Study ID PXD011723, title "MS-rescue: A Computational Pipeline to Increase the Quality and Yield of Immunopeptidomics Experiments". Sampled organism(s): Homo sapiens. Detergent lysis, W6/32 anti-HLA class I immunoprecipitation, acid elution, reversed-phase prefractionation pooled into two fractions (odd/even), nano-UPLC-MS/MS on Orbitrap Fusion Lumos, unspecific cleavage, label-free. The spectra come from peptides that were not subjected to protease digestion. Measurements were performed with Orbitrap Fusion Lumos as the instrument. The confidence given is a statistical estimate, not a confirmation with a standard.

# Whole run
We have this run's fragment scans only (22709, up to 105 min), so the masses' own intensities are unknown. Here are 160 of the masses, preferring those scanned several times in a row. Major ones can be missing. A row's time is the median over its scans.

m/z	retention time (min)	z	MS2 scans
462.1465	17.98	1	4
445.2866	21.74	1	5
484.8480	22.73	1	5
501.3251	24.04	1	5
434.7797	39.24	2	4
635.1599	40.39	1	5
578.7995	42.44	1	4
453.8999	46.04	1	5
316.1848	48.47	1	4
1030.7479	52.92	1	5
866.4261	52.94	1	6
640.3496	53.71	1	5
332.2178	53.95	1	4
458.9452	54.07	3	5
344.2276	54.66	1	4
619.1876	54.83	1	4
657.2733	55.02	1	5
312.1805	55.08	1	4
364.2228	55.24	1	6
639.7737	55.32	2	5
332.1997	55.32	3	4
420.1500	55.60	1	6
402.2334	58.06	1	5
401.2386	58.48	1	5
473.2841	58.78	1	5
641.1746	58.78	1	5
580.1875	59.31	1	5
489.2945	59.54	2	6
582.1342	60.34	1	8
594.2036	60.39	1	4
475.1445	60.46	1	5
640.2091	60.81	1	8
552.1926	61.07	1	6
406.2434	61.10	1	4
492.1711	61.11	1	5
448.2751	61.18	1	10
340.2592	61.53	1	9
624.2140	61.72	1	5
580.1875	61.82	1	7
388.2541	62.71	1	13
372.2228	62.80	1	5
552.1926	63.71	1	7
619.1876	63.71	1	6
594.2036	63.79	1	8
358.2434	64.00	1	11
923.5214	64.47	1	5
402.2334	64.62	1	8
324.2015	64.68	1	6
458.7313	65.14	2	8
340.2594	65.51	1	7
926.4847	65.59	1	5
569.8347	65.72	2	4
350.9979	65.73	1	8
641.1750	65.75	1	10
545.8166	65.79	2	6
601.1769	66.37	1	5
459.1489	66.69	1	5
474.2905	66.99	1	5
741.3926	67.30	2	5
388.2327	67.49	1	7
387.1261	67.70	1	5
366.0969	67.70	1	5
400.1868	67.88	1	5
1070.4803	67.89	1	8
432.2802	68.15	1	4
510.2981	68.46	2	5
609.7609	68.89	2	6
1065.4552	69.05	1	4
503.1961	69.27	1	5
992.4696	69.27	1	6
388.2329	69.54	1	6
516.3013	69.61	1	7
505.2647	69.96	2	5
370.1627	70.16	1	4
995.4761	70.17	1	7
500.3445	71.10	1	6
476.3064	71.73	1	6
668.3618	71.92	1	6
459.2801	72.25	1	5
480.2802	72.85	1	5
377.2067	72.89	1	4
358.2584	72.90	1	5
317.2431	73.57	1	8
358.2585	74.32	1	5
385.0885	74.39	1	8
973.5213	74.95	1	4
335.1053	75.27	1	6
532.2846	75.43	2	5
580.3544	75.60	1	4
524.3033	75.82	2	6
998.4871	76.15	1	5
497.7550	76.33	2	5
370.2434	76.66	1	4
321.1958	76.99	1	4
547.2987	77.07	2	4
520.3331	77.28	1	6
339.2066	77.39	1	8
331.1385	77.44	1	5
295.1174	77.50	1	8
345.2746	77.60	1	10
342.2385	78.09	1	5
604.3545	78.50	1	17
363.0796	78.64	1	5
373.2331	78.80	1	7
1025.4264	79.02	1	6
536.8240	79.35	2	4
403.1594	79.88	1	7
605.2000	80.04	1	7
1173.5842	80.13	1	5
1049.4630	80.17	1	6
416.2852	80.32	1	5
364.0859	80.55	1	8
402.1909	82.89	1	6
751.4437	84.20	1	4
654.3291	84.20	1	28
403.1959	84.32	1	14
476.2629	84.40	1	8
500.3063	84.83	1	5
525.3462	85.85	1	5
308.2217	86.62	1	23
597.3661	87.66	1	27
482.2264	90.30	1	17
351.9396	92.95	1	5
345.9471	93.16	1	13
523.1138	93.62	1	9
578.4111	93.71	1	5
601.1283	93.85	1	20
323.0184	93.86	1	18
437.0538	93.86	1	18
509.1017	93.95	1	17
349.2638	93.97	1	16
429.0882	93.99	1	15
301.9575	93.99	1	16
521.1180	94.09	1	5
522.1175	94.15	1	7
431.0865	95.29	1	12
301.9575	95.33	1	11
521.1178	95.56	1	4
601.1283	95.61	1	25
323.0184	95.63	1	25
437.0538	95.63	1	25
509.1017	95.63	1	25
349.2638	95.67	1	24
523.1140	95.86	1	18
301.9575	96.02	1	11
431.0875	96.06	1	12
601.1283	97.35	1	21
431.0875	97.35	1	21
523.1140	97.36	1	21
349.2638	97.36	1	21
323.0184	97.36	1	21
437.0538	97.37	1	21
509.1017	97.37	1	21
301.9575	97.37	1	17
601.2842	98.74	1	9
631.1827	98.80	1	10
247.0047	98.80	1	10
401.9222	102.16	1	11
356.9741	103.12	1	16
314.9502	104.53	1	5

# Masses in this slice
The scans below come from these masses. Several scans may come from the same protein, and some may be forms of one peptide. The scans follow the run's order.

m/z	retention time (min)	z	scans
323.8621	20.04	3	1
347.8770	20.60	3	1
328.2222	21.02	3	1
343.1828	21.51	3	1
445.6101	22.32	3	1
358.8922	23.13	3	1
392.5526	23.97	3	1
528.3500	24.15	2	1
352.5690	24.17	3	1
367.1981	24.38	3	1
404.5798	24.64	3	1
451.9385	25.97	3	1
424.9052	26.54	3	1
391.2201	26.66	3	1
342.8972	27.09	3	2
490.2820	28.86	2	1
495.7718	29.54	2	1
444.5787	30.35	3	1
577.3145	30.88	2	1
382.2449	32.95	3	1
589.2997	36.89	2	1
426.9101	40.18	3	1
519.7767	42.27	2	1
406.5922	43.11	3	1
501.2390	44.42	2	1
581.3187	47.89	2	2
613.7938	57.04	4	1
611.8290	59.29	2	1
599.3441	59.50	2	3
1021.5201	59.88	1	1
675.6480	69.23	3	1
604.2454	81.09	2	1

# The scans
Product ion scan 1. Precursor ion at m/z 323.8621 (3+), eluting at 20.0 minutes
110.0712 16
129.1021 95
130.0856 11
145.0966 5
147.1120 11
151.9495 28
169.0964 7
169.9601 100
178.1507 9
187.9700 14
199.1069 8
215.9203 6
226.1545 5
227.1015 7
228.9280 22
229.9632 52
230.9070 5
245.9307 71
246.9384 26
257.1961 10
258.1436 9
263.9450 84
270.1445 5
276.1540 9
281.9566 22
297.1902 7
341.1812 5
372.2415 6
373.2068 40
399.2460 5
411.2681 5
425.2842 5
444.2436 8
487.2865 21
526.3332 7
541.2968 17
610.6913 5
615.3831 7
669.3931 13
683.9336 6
Interpretation: ATKKPAPEK
Match confidence: 99%
Labelled peaks: 129.1021 y1-H2O | 130.0856 y1-NH3 | 145.0966 a2 | 147.1120 y1 | 258.1436 y2-H2O | 276.1540 y2 | 373.2068 y3 | 399.2460 y7++ | 411.2681 b4-H2O | 444.2436 y4 | 526.3332 b5 | 541.2968 y5 | 669.3931 y6

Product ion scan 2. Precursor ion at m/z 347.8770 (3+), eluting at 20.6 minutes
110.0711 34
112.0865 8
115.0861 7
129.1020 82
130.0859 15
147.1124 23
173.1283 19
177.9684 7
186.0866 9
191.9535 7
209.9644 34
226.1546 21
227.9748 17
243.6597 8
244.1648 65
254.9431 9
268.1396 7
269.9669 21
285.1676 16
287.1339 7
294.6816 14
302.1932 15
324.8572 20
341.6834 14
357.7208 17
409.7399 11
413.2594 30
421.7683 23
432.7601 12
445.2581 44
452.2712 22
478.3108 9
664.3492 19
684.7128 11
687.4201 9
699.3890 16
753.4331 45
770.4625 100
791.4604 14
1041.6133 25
Interpretation: RQKTGQVPK
Match confidence: 99%
Labelled peaks: 112.0865 imm R-NH3 | 129.1020 y1-H2O | 130.0859 y1-NH3 | 147.1124 y1 | 226.1546 y2-H2O | 244.1648 y2 | 268.1396 b2-NH3 | 285.1676 b2 | 287.1339 TGQ internal | 341.6834 b6-NH3++ | 413.2594 b3 | 699.3890 b6 | 1041.6133 precursor

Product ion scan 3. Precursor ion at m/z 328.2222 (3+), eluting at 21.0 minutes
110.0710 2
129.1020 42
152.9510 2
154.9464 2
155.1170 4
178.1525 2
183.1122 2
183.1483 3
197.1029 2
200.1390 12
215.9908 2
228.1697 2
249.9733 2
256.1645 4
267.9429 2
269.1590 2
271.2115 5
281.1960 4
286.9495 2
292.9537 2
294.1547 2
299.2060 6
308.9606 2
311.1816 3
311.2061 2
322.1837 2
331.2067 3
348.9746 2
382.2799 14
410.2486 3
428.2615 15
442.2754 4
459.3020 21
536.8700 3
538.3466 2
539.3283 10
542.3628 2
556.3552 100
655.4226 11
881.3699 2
Interpretation: KAKVPGRVK
Match confidence: 99%
Labelled peaks: 129.1020 y1-H2O | 183.1122 b2-NH3 | 200.1390 b2 | 228.1697 y2-H2O | 299.2060 AKV internal | 311.1816 PGR internal | 311.2061 b3-NH3 | 410.2486 VPGR internal | 442.2754 y4-NH3 | 459.3020 y4 | 539.3283 y5-NH3 | 556.3552 y5 | 655.4226 y6

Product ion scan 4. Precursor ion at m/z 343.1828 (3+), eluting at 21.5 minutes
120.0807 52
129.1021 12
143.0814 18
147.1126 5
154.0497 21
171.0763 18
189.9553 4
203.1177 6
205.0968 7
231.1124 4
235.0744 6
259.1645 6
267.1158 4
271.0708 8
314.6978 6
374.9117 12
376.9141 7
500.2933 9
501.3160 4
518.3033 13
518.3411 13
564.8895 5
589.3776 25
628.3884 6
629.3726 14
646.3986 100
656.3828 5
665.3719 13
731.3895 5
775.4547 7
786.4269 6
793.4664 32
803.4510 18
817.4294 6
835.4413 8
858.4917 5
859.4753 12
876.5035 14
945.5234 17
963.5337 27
Interpretation: SM[+15.9949]FGASRKK
Match confidence: 99%
Labelled peaks: 120.0807 imm F | 129.1021 y1-H2O | 147.1126 y1 | 171.0763 b2-CH4SO | 205.0968 FG internal | 235.0744 b2 | 314.6978 y6-H2O++ | 501.3160 y4-NH3 | 518.3411 y4 | 589.3776 y5 | 628.3884 y6-H2O | 629.3726 y6-NH3 | 646.3986 y6 | 775.4547 y7-H2O | 793.4664 y7 | 817.4294 b8-CH4SO | 876.5035 y8-CH4SO

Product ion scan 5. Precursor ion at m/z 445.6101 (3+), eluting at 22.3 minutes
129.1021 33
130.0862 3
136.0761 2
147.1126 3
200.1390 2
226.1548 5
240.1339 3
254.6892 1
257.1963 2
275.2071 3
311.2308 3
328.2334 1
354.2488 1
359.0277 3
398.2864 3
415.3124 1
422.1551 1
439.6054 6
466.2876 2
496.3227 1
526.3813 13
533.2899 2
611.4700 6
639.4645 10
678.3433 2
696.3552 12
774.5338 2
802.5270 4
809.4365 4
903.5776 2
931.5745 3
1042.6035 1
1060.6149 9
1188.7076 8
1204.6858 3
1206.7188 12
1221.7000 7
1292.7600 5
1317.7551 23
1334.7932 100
Interpretation: RIKKIYEEKK
Match confidence: 99%
Labelled peaks: 129.1021 y1-H2O | 130.0862 y1-NH3 | 136.0761 imm Y | 147.1126 y1 | 254.6892 b4-H2O++ | 257.1963 y2-H2O | 275.2071 y2 | 311.2308 b5-H2O++ | 398.2864 b3 | 422.1551 YEE internal | 439.6054 precursor-H2O+++ | 466.2876 b7++ | 526.3813 b4 | 533.2899 y4 | 611.4700 a5 | 639.4645 b5 | 678.3433 y5-H2O | 696.3552 y5 | 774.5338 a6 | 802.5270 b6 | 809.4365 y6 | 903.5776 a7 | 931.5745 b7 | 1042.6035 b8-H2O | 1060.6149 b8 | 1188.7076 b9

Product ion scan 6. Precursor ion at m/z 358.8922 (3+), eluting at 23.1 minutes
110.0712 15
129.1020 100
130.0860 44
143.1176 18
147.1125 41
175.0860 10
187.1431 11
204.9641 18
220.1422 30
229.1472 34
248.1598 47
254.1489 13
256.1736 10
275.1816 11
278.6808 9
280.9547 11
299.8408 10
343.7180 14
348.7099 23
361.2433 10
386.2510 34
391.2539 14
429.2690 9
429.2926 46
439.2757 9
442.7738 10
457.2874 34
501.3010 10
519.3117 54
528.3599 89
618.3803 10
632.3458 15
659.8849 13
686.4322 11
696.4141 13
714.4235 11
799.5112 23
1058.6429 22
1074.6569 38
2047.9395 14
Interpretation: RTKAVGTITK
Match confidence: 99%
Labelled peaks: 129.1020 y1-H2O | 130.0860 y1-NH3 | 147.1125 y1 | 220.1422 b4-H2O++ | 229.1472 b4++ | 248.1598 y2 | 278.6808 b5++ | 348.7099 b7-H2O++ | 361.2433 y3 | 386.2510 b3 | 429.2926 a4 | 439.2757 b4-H2O | 457.2874 b4 | 501.3010 y5-H2O | 519.3117 y5 | 618.3803 y6 | 686.4322 a7 | 696.4141 b7-H2O | 714.4235 b7 | 1074.6569 precursor

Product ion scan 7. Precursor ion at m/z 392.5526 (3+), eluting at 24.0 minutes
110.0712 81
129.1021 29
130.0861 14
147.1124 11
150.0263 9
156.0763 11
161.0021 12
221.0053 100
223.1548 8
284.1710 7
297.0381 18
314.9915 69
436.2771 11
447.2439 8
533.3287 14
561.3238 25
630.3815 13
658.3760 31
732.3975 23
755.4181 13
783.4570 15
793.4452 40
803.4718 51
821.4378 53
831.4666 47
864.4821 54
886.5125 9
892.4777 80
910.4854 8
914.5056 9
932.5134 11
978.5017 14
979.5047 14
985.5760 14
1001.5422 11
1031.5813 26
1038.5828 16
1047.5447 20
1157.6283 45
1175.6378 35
Interpretation: HIRGPPYAHK
Match confidence: 99%
Labelled peaks: 110.0712 imm H | 129.1021 y1-H2O | 130.0861 y1-NH3 | 147.1124 y1 | 223.1548 a2 | 284.1710 y2 | 447.2439 b4-NH3 | 533.3287 a5 | 561.3238 b5 | 630.3815 a6 | 658.3760 b6 | 793.4452 a7 | 821.4378 b7 | 864.4821 a8 | 892.4777 b8 | 1038.5828 y9 | 1175.6378 precursor

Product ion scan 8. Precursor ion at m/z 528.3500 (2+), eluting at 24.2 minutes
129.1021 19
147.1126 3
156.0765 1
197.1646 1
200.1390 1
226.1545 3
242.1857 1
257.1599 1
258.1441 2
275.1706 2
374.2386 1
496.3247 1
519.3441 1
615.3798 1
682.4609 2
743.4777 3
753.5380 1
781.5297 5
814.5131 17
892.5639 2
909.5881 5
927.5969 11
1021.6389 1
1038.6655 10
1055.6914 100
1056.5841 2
Interpretation: KIAKQIVQK
Match confidence: 99%
Labelled peaks: 129.1021 y1-H2O | 147.1126 y1 | 242.1857 b2 | 257.1599 y2-H2O | 258.1441 y2-NH3 | 275.1706 y2 | 374.2386 y3 | 519.3441 precursor-H2O++ | 615.3798 y5 | 682.4609 b6 | 743.4777 y6 | 753.5380 a7 | 781.5297 b7 | 814.5131 y7 | 892.5639 b8-NH3 | 909.5881 b8 | 927.5969 y8 | 1055.6914 precursor

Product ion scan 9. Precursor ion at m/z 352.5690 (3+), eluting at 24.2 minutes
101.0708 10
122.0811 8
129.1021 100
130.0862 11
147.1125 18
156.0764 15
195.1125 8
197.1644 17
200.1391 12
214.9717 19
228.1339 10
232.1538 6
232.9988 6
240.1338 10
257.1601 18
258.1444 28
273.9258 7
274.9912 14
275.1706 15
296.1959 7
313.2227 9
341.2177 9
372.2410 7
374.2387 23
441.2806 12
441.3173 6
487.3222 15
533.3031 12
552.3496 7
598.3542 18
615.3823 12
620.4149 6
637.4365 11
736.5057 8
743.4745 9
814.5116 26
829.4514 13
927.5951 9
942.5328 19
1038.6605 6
The same neutral mass as scan 8, in a different charge state and at about the same time. Recurring here: scan 8's y1, y2, y3, y5, y6, y7 and y8.
Interpretation: KIAKQIVQK
Match confidence: 99%
Labelled peaks: 101.0708 imm Q | 129.1021 y1-H2O | 130.0862 y1-NH3 | 147.1125 y1 | 257.1601 y2-H2O | 258.1444 y2-NH3 | 275.1706 y2 | 296.1959 b3-NH3 | 313.2227 b3 | 341.2177 QIV internal | 372.2410 y6++ | 374.2387 y3 | 441.2806 IAKQ internal | 441.3173 b4 | 487.3222 y4 | 552.3496 b5-NH3 | 598.3542 y5-NH3 | 615.3823 y5 | 743.4745 y6 | 814.5116 y7 | 927.5951 y8

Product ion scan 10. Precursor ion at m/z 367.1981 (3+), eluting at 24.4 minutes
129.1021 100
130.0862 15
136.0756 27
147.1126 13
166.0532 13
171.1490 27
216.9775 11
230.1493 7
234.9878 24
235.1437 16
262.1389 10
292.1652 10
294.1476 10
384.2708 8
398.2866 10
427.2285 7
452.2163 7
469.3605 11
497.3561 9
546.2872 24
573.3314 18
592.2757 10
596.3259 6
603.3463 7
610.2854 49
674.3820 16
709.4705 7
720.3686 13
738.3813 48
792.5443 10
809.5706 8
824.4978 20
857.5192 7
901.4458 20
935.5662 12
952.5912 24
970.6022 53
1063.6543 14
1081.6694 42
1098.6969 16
Interpretation: VVYKGTGTKM[+15.9949]
Match confidence: 99%
Labelled peaks: 136.0756 imm Y | 166.0532 y1 | 171.1490 a2 | 230.1493 y2-CH4SO | 294.1476 y2 | 452.2163 y4 | 546.2872 y6-CH4SO | 592.2757 y6-H2O | 610.2854 y6 | 674.3820 y7-CH4SO | 720.3686 y7-H2O | 738.3813 y7 | 901.4458 y8

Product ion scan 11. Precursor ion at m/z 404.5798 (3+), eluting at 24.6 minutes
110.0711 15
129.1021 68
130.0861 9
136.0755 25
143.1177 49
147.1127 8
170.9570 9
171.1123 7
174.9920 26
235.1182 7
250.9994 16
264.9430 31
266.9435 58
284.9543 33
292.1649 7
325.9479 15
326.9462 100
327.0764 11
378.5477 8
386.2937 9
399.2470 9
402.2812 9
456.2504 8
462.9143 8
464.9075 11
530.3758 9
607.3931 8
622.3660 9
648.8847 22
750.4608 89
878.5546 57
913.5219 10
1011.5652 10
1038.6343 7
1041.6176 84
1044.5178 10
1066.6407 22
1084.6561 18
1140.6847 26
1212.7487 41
Interpretation: AVYKGYKVRK
Match confidence: 99%
Labelled peaks: 129.1021 y1-H2O | 130.0861 y1-NH3 | 136.0755 imm Y | 143.1177 a2 | 147.1127 y1 | 171.1123 b2 | 402.2812 y3 | 530.3758 y4 | 750.4608 y6 | 878.5546 y7 | 1041.6176 y8 | 1140.6847 y9

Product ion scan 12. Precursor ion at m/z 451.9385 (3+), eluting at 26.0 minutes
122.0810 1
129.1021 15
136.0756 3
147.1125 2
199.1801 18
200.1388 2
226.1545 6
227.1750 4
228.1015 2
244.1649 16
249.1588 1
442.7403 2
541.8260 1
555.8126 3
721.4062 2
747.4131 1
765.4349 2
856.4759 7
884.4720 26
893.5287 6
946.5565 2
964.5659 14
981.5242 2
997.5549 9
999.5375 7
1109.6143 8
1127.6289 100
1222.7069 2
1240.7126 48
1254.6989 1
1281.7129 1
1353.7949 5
Interpretation: IIYAKERVHPK
Match confidence: 99%
Labelled peaks: 129.1021 y1-H2O | 136.0756 imm Y | 147.1125 y1 | 199.1801 a2 | 200.1388 AK internal | 226.1545 y2-H2O | 227.1750 b2 | 244.1649 y2 | 765.4349 y6 | 893.5287 y7 | 946.5565 y8-H2O | 964.5659 y8 | 1109.6143 y9-H2O | 1127.6289 y9 | 1222.7069 y10-H2O | 1240.7126 y10 | 1353.7949 precursor

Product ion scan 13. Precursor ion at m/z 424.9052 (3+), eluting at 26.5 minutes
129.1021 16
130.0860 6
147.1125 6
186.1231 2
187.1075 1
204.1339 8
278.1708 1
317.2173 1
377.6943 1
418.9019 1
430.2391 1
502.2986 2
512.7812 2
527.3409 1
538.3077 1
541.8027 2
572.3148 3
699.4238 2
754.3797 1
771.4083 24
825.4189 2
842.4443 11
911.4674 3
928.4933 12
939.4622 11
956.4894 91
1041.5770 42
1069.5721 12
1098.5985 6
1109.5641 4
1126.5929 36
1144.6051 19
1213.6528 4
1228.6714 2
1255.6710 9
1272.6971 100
Interpretation: RLRETDANLGK
Match confidence: 99%
Labelled peaks: 129.1021 y1-H2O | 130.0860 y1-NH3 | 147.1125 y1 | 186.1231 y2-H2O | 187.1075 y2-NH3 | 204.1339 y2 | 278.1708 b4++ | 317.2173 y3 | 377.6943 b6-NH3++ | 418.9019 precursor-H2O+++ | 502.2986 y5 | 538.3077 b4-NH3 | 754.3797 b6-NH3 | 771.4083 b6 | 825.4189 b7-NH3 | 842.4443 b7 | 928.4933 a8 | 939.4622 b8-NH3 | 956.4894 b8 | 1041.5770 a9 | 1069.5721 b9 | 1098.5985 a10 | 1109.5641 b10-NH3 | 1126.5929 b10 | 1272.6971 precursor

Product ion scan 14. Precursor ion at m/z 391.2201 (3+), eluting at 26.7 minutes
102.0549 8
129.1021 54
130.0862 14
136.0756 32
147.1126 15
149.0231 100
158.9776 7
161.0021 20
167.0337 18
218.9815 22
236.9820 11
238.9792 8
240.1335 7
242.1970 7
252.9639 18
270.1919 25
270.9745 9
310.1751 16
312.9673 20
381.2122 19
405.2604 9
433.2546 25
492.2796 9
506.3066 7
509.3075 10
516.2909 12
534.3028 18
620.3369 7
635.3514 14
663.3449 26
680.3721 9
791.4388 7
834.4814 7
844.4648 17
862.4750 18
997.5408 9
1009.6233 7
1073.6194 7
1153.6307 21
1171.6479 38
Interpretation: RLYTEKAYK
Match confidence: 99%
Labelled peaks: 102.0549 imm E | 129.1021 y1-H2O | 130.0862 y1-NH3 | 136.0756 imm Y | 147.1126 y1 | 242.1970 a2 | 270.1919 b2 | 310.1751 y2 | 381.2122 y3 | 405.2604 a3 | 433.2546 b3 | 492.2796 y4-NH3 | 506.3066 a4 | 509.3075 y4 | 516.2909 b4-H2O | 534.3028 b4 | 620.3369 y5-H2O | 635.3514 a5 | 663.3449 b5 | 791.4388 b6 | 834.4814 a7 | 844.4648 b7-H2O | 862.4750 b7 | 997.5408 y8-H2O | 1171.6479 precursor

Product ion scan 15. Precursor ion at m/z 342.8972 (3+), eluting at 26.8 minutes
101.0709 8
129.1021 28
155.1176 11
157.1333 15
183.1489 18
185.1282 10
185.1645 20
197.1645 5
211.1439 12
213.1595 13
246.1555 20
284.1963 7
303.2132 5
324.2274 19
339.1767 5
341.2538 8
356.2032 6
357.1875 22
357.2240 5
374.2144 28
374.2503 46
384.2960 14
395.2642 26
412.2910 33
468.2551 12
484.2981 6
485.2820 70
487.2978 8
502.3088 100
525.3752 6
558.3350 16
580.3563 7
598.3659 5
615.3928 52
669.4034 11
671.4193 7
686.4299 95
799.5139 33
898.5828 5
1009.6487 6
Interpretation: KVLALQARK
Match confidence: 99%
Labelled peaks: 101.0709 imm Q | 129.1021 y1-H2O | 157.1333 LA-CO internal | 185.1282 LA internal | 185.1645 VL-CO internal | 211.1439 b2-NH3 | 213.1595 VL internal | 284.1963 VLA internal | 303.2132 y2 | 324.2274 b3-NH3 | 341.2538 b3 | 356.2032 QAR internal | 357.2240 y3-NH3 | 374.2503 y3 | 384.2960 a4 | 395.2642 b4-NH3 | 412.2910 b4 | 484.2981 y4-H2O | 485.2820 y4-NH3 | 502.3088 y4 | 525.3752 b5 | 598.3659 y5-NH3 | 615.3928 y5 | 669.4034 y6-NH3 | 686.4299 y6 | 799.5139 y7 | 898.5828 y8

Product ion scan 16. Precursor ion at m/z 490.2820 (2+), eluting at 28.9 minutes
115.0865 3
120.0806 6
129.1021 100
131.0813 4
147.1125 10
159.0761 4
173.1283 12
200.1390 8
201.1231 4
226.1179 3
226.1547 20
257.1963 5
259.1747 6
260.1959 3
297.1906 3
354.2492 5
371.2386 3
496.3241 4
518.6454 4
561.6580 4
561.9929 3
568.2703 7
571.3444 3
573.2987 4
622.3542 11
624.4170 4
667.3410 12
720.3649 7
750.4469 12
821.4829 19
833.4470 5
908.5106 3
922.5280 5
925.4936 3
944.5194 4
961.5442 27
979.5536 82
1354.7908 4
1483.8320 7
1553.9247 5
Interpretation: GTAKSQFLK
Match confidence: 99%
Labelled peaks: 120.0806 imm F | 129.1021 y1-H2O | 131.0813 a2 | 147.1125 y1 | 159.0761 b2 | 260.1959 y2 | 573.2987 b6 | 622.3542 y5 | 720.3649 b7 | 750.4469 y6 | 821.4829 y7 | 833.4470 b8 | 922.5280 y8 | 979.5536 precursor

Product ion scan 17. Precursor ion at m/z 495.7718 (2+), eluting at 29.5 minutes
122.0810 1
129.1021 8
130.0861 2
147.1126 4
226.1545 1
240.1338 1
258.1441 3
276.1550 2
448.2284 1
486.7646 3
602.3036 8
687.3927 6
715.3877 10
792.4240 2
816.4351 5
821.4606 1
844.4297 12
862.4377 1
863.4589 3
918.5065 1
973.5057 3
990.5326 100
Interpretation: RAYGPGLEK
Match confidence: 99%
Labelled peaks: 129.1021 y1-H2O | 130.0861 y1-NH3 | 147.1126 y1 | 258.1441 y2-H2O | 276.1550 y2 | 448.2284 b4 | 486.7646 precursor-H2O++ | 602.3036 b6 | 687.3927 a7 | 715.3877 b7 | 816.4351 a8 | 844.4297 b8 | 990.5326 precursor

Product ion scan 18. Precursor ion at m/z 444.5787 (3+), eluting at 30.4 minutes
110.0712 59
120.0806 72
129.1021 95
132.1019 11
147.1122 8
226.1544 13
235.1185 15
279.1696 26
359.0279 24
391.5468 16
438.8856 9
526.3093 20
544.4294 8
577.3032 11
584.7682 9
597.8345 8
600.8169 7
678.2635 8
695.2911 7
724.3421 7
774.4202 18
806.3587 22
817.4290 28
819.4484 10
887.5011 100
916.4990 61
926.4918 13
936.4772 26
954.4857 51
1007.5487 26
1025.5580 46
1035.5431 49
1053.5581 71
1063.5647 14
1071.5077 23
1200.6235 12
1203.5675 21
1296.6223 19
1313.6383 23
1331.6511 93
Interpretation: HPNKPKDHVFL
Match confidence: 99%
Labelled peaks: 110.0712 imm H | 120.0806 imm F | 132.1019 y1 | 235.1185 b2 | 279.1696 y2 | 597.8345 y10++ | 600.8169 b10++ | 817.4290 b7 | 926.4918 a8 | 936.4772 b8-H2O | 954.4857 b8 | 1025.5580 a9 | 1035.5431 b9-H2O | 1053.5581 b9 | 1200.6235 b10

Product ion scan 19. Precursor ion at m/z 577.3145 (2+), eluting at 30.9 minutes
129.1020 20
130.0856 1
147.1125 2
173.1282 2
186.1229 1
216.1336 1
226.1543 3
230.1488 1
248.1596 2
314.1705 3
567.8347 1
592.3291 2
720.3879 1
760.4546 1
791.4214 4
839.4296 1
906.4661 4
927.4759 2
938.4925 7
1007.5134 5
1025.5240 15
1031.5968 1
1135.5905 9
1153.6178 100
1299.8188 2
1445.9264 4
Interpretation: KSFAQSSGLTK
Match confidence: 99%
Labelled peaks: 129.1020 y1-H2O | 130.0856 y1-NH3 | 147.1125 y1 | 216.1336 b2 | 230.1488 y2-H2O | 248.1596 y2 | 592.3291 y6 | 720.3879 y7 | 791.4214 y8 | 906.4661 b9 | 938.4925 y9 | 1007.5134 b10 | 1025.5240 y10 | 1153.6178 precursor

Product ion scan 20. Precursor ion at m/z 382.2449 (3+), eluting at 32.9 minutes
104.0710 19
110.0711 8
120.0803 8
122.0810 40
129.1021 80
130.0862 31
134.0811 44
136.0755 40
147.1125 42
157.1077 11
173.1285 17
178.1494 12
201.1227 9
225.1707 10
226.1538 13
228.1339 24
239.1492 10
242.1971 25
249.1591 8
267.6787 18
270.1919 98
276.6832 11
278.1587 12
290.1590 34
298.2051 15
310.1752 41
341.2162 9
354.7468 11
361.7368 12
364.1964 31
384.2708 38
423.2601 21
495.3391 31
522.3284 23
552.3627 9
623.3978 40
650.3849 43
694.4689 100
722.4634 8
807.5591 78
Interpretation: RLPKGAVLYK
Match confidence: 99%
Labelled peaks: 129.1021 y1-H2O | 130.0862 y1-NH3 | 136.0755 imm Y | 147.1125 y1 | 226.1538 PK internal | 228.1339 GAV internal | 242.1971 a2 | 267.6787 b5-H2O++ | 270.1919 b2 | 276.6832 b5++ | 310.1752 y2 | 341.2162 GAVL internal | 361.7368 b7++ | 423.2601 y3 | 495.3391 b4 | 522.3284 y4 | 552.3627 b5 | 623.3978 b6 | 650.3849 y6 | 694.4689 a7 | 722.4634 b7

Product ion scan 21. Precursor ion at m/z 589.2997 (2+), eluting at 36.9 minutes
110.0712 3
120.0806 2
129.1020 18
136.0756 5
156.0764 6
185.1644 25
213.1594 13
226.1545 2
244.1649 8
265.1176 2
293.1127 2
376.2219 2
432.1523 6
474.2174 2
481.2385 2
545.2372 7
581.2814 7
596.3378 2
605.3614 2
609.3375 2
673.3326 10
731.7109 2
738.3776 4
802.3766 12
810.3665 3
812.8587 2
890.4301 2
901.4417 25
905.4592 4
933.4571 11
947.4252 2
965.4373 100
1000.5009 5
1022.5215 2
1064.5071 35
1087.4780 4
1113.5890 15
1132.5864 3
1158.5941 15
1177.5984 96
Interpretation: IVYEKIM[+15.9949]EH
Match confidence: 99%
Labelled peaks: 110.0712 imm H | 136.0756 imm Y | 156.0764 y1 | 185.1644 a2 | 213.1594 b2 | 265.1176 YE-CO internal | 293.1127 YE internal | 376.2219 b3 | 432.1523 y3 | 474.2174 y7-H2O++ | 481.2385 y4-CH4SO | 545.2372 y4 | 609.3375 y5-CH4SO | 673.3326 y5 | 738.3776 y6-CH4SO | 802.3766 y6 | 901.4417 y7-CH4SO | 947.4252 y7-H2O | 965.4373 y7 | 1000.5009 y8-CH4SO | 1022.5215 b8 | 1064.5071 y8

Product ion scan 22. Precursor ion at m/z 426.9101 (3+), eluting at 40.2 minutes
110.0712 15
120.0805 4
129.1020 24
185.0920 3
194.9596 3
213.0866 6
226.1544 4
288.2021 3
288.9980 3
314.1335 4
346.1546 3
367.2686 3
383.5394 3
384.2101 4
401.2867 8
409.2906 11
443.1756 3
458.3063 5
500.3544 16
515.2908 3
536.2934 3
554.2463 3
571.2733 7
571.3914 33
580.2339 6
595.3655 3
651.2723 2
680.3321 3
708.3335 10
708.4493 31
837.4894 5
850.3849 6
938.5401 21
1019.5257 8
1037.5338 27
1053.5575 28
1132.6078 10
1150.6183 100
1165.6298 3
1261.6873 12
Interpretation: KPDTEHAVIRL
Match confidence: 99%
Labelled peaks: 110.0712 imm H | 185.0920 PD-CO internal | 213.0866 PD internal | 226.1544 b2 | 288.2021 y2 | 314.1335 PDT internal | 346.1546 b6-NH3++ | 384.2101 y10+++ | 401.2867 y3 | 443.1756 PDTE internal | 500.3544 y4 | 554.2463 b5-NH3 | 571.2733 b5 | 571.3914 y5 | 580.2339 PDTEH internal | 651.2723 PDTEHA internal | 680.3321 a6 | 708.3335 b6 | 708.4493 y6 | 837.4894 y7 | 938.5401 y8 | 1053.5575 y9 | 1132.6078 y10-H2O | 1150.6183 y10

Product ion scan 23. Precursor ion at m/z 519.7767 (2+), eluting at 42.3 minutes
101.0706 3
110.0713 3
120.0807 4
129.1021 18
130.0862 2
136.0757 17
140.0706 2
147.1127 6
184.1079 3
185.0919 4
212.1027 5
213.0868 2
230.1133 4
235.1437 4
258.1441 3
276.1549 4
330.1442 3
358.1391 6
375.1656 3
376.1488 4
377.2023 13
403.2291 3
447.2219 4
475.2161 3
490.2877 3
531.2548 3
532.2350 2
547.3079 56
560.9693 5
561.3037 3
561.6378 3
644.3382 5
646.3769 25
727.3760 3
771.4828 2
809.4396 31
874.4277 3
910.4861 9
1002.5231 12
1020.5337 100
Interpretation: QTYVGITEK
Match confidence: 99%
Labelled peaks: 101.0706 a1 | 129.1021 y1-H2O | 130.0862 y1-NH3 | 136.0757 imm Y | 147.1127 y1 | 212.1027 b2-H2O | 213.0868 b2-NH3 | 230.1133 b2 | 258.1441 y2-H2O | 276.1549 y2 | 375.1656 b3-H2O | 376.1488 b3-NH3 | 377.2023 y3 | 475.2161 b4-NH3 | 490.2877 y4 | 531.2548 b5-H2O | 532.2350 b5-NH3 | 547.3079 y5 | 644.3382 b6-H2O | 646.3769 y6 | 809.4396 y7 | 874.4277 b8-H2O | 910.4861 y8

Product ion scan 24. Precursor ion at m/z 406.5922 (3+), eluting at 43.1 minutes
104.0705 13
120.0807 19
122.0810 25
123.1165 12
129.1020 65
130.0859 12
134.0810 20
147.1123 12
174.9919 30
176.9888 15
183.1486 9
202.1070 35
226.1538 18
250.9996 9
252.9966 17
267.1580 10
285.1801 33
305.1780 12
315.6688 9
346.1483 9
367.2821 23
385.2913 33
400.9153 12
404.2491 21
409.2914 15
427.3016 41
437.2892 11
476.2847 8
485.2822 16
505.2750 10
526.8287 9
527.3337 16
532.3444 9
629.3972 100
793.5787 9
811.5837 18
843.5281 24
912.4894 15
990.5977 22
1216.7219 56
Interpretation: KVFTLPKVSAK
Match confidence: 99%
Labelled peaks: 120.0807 imm F | 129.1020 y1-H2O | 130.0859 y1-NH3 | 147.1123 y1 | 305.1780 y3 | 400.9153 precursor-NH3+++ | 404.2491 y4 | 476.2847 b4 | 532.3444 y5 | 629.3972 y6 | 843.5281 y8 | 990.5977 y9

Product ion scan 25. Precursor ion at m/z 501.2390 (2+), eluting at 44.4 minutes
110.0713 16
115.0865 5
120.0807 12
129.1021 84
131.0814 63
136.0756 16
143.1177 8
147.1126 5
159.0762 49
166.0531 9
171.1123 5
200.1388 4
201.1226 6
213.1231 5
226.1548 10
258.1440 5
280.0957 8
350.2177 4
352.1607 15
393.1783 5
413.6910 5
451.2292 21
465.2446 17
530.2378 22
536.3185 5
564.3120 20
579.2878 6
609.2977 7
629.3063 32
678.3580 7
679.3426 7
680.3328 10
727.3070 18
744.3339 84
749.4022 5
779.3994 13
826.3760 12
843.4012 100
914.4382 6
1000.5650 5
Interpretation: SAVDVHINM[+15.9949]
Match confidence: 99%
Labelled peaks: 110.0713 imm H | 131.0814 a2 | 143.1177 AV-CO internal | 159.0762 b2 | 166.0531 y1 | 171.1123 AV internal | 258.1440 b3 | 280.0957 y2 | 350.2177 VHI internal | 352.1607 DVH internal | 393.1783 y3 | 413.6910 y7-NH3++ | 451.2292 VDVH internal | 465.2446 DVHI internal | 530.2378 y4 | 609.2977 b6 | 629.3063 y5 | 680.3328 y6-CH4SO | 727.3070 y6-NH3 | 744.3339 y6 | 779.3994 y7-CH4SO | 826.3760 y7-NH3 | 843.4012 y7 | 914.4382 y8

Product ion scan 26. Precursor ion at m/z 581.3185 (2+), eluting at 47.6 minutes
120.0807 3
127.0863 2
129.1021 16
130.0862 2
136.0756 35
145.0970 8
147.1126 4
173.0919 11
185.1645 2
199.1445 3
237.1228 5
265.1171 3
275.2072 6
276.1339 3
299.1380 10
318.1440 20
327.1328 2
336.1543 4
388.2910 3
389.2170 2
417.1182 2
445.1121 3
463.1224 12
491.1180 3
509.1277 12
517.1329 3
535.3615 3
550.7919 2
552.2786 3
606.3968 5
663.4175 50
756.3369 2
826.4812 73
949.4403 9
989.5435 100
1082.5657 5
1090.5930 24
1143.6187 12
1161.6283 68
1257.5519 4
Interpretation: ATYYGAFIKK
Match confidence: 99%
Labelled peaks: 120.0807 imm F | 129.1021 y1-H2O | 130.0862 y1-NH3 | 136.0756 imm Y | 145.0970 a2 | 147.1126 y1 | 173.0919 b2 | 237.1228 TY-CO internal | 265.1171 TY internal | 275.2072 y2 | 276.1339 GAF internal | 299.1380 YY-CO internal | 318.1440 b3-H2O | 327.1328 YY internal | 336.1543 b3 | 388.2910 y3 | 389.2170 GAFI internal | 535.3615 y4 | 606.3968 y5 | 663.4175 y6 | 756.3369 b7-H2O | 826.4812 y7 | 989.5435 y8 | 1090.5930 y9 | 1161.6283 precursor

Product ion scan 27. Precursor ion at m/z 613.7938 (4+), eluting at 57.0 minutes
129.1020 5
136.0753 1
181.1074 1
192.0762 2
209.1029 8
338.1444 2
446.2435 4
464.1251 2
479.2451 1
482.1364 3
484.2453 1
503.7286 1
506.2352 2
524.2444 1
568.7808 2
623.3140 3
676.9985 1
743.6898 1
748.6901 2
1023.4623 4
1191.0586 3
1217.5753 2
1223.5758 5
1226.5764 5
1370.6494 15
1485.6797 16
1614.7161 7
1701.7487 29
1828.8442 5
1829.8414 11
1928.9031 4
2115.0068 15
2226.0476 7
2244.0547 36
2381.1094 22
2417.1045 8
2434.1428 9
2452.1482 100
Interpretation: AHESVVKSEDFSLPAYMDRRD
Match confidence: 99%
Labelled peaks: 136.0753 imm Y | 181.1074 a2 | 209.1029 b2 | 338.1444 b3 | 446.2435 y3 | 484.2453 b9++ | 503.7286 y8-NH3++ | 506.2352 b5-H2O | 524.2444 b5 | 568.7808 y9++ | 623.3140 b6 | 748.6901 y19+++ | 1023.4623 y8 | 1191.0586 y20++ | 1223.5758 y10 | 1226.5764 precursor++ | 1370.6494 y11 | 1485.6797 y12 | 1614.7161 y13 | 1701.7487 y14 | 1829.8414 y15 | 1928.9031 y16 | 2115.0068 y18 | 2226.0476 y19-H2O | 2244.0547 y19 | 2381.1094 y20 | 2452.1482 precursor

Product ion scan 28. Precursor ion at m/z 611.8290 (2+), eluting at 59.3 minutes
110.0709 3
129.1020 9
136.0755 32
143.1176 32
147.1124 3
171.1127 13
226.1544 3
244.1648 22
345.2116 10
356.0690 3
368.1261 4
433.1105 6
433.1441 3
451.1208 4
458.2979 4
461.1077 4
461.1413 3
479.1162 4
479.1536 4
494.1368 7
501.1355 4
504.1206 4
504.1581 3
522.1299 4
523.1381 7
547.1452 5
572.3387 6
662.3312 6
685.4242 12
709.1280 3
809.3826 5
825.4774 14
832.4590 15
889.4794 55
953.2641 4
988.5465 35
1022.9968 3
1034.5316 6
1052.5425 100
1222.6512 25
Interpretation: AVYGM[+15.9949]LNLTPK
Match confidence: 99%
Labelled peaks: 129.1020 y1-H2O | 136.0755 imm Y | 143.1176 a2 | 147.1124 y1 | 171.1127 b2 | 226.1544 y2-H2O | 244.1648 y2 | 345.2116 y3 | 368.1261 YGM[+15.9949] internal | 458.2979 y4 | 572.3387 y5 | 685.4242 y6 | 825.4774 y8-CH4SO | 832.4590 y7 | 889.4794 y8 | 988.5465 y9-CH4SO | 1034.5316 y9-H2O | 1052.5425 y9 | 1222.6512 precursor

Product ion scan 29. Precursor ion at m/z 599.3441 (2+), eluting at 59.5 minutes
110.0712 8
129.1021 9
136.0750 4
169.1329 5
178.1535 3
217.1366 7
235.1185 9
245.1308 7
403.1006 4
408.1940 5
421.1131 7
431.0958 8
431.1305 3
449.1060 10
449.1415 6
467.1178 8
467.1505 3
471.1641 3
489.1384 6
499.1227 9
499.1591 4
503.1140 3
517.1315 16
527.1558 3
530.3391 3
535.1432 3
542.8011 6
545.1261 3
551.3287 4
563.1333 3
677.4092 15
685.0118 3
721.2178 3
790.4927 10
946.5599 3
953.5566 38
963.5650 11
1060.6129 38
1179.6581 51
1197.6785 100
Interpretation: LMYLFVRQK
Match confidence: 99%
Labelled peaks: 129.1021 y1-H2O | 136.0750 imm Y | 217.1366 a2 | 245.1308 b2 | 408.1940 b3 | 530.3391 y4 | 542.8011 y8++ | 677.4092 y5 | 790.4927 y6 | 953.5566 y7 | 1197.6785 precursor

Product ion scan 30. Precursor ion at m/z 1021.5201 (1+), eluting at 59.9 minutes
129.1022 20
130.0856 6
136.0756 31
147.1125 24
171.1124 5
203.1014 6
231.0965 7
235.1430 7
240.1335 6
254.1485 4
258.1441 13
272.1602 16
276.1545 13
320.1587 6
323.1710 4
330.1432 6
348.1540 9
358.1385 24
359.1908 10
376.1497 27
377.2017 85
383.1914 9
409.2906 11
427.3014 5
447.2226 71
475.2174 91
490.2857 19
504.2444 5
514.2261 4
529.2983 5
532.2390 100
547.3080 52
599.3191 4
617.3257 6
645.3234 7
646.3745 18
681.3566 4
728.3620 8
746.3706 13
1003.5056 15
Relative to scan 23, the neutral mass is about 17.03 Da lighter. The peaks in common include scan 23's y1, y2, y3, y4, y5 and y6.
Interpretation: [-17.0265]-QTYVGITEK
Match confidence: 99%
Labelled peaks: 129.1022 y1-H2O | 136.0756 imm Y | 147.1125 y1 | 171.1124 GI internal | 203.1014 TE-CO internal | 231.0965 TE internal | 254.1485 GIT-H2O internal | 258.1441 y2-H2O | 272.1602 GIT internal | 276.1545 y2 | 320.1587 YVG internal | 348.1540 a3 | 359.1908 y3-H2O | 376.1497 b3 | 377.2017 y3 | 447.2226 a4 | 475.2174 b4 | 490.2857 y4 | 504.2444 a5 | 514.2261 b5-H2O | 529.2983 y5-H2O | 532.2390 b5 | 547.3080 y5 | 617.3257 a6 | 645.3234 b6 | 646.3745 y6 | 728.3620 b7-H2O | 746.3706 b7 | 1003.5056 precursor-H2O

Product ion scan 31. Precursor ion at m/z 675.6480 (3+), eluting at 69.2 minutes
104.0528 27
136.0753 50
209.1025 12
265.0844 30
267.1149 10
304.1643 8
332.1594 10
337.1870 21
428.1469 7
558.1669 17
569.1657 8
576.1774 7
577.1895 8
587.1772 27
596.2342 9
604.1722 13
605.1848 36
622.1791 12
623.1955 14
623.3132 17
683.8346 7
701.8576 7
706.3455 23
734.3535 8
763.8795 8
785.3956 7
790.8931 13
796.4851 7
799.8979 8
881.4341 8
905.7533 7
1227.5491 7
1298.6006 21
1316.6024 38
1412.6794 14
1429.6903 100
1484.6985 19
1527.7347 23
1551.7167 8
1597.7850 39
Relative to scan 27, the neutral mass is about 427.22 Da lighter. Recurring here: that scan's b2 and b6. Moved by the same mass: that scan's y8 to 596.2342 (y5 here).
Interpretation: AHESVVKSEDFSLPAYMD
Match confidence: 90%
Labelled peaks: 104.0528 imm M | 136.0753 imm Y | 209.1025 b2 | 265.0844 y2 | 332.1594 PAY internal | 428.1469 y3 | 596.2342 y5 | 623.3132 b6 | 706.3455 b13-H2O++ | 763.8795 b14++ | 1298.6006 b12-H2O | 1316.6024 b12 | 1429.6903 b13 | 1597.7850 b15

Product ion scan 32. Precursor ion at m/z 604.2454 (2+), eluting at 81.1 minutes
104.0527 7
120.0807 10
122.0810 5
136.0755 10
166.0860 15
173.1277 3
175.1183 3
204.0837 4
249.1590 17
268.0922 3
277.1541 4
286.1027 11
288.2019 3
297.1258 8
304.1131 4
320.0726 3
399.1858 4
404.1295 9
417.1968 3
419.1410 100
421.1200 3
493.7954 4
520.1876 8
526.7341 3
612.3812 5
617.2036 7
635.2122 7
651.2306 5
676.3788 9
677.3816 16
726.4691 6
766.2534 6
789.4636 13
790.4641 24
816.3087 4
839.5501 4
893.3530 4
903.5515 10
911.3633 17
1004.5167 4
Interpretation: unassigned

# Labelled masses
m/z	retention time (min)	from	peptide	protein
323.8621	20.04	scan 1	ATKKPAPEK	RPL4
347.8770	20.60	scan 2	RQKTGQVPK	TRIP12
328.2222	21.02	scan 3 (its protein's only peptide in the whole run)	KAKVPGRVK	MAP1A (rests on one peptide)
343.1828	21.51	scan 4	SM[+15.9949]FGASRKK	CNOT2
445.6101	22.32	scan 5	RIKKIYEEKK	HDLBP
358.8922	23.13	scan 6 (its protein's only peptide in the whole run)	RTKAVGTITK	GTPBP1 (rests on one peptide)
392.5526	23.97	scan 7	HIRGPPYAHK	TUSC3 (or a close relative)
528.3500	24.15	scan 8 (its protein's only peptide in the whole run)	KIAKQIVQK	UBE2G2 (rests on one peptide)
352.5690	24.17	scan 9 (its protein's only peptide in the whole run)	KIAKQIVQK	UBE2G2 (rests on one peptide)
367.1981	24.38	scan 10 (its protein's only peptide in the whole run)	VVYKGTGTKM[+15.9949]	SBK1 (rests on one peptide)
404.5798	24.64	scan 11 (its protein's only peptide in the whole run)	AVYKGYKVRK	INVS (rests on one peptide)
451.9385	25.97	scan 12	IIYAKERVHPK	MCM2
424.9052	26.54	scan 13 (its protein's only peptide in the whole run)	RLRETDANLGK	VTI1A (rests on one peptide)
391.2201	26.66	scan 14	RLYTEKAYK	DHX15
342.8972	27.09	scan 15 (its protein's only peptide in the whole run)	KVLALQARK	SRPK1 (rests on one peptide)
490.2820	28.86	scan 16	GTAKSQFLK	MCM2
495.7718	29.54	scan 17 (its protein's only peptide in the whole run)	RAYGPGLEK	FLNB (rests on one peptide)
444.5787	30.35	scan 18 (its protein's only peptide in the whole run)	HPNKPKDHVFL	JPT2 (rests on one peptide)
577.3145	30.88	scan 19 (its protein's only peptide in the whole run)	KSFAQSSGLTK	ZKSCAN4 (rests on one peptide)
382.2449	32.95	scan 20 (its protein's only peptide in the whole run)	RLPKGAVLYK	MRPL27 (rests on one peptide)
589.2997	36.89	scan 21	IVYEKIM[+15.9949]EH	SNRNP200
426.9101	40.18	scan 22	KPDTEHAVIRL	ADA
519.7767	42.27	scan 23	QTYVGITEK	SNRNP200
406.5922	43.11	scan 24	KVFTLPKVSAK	LLGL1 (or a close relative)
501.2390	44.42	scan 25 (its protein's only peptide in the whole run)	SAVDVHINM[+15.9949]	BAG6 (rests on one peptide)
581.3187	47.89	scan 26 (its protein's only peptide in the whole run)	ATYYGAFIKK	MAP4K4 (or a close relative) (rests on one peptide)
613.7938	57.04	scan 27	AHESVVKSEDFSLPAYMDRRD	COX4I1
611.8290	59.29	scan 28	AVYGM[+15.9949]LNLTPK	NARS1
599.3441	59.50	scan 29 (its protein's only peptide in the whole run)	LMYLFVRQK	ALOX5AP (rests on one peptide)
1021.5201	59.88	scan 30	[-17.0265]-QTYVGITEK	SNRNP200
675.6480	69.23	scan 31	AHESVVKSEDFSLPAYMD	COX4I1
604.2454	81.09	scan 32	unknown	-

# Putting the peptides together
- Scans 12 and 16: 2 peptides of DNA replication licensing factor MCM2 (MCM2, P49736). These scans cover residues 526-534 and 724-734 of its 904 residues.
- Scans 21, 23 and 30: 2 peptides of U5 small nuclear ribonucleoprotein 200 kDa helicase (SNRNP200, O75643). These scans cover residues 687-695 and 707-715 of its 2136 residues.
- Scans 27 and 31: 2 peptides of Cytochrome c oxidase subunit 4 isoform 1, mitochondrial (COX4I1, P13073). These scans cover residues 23-43 of its 169 residues.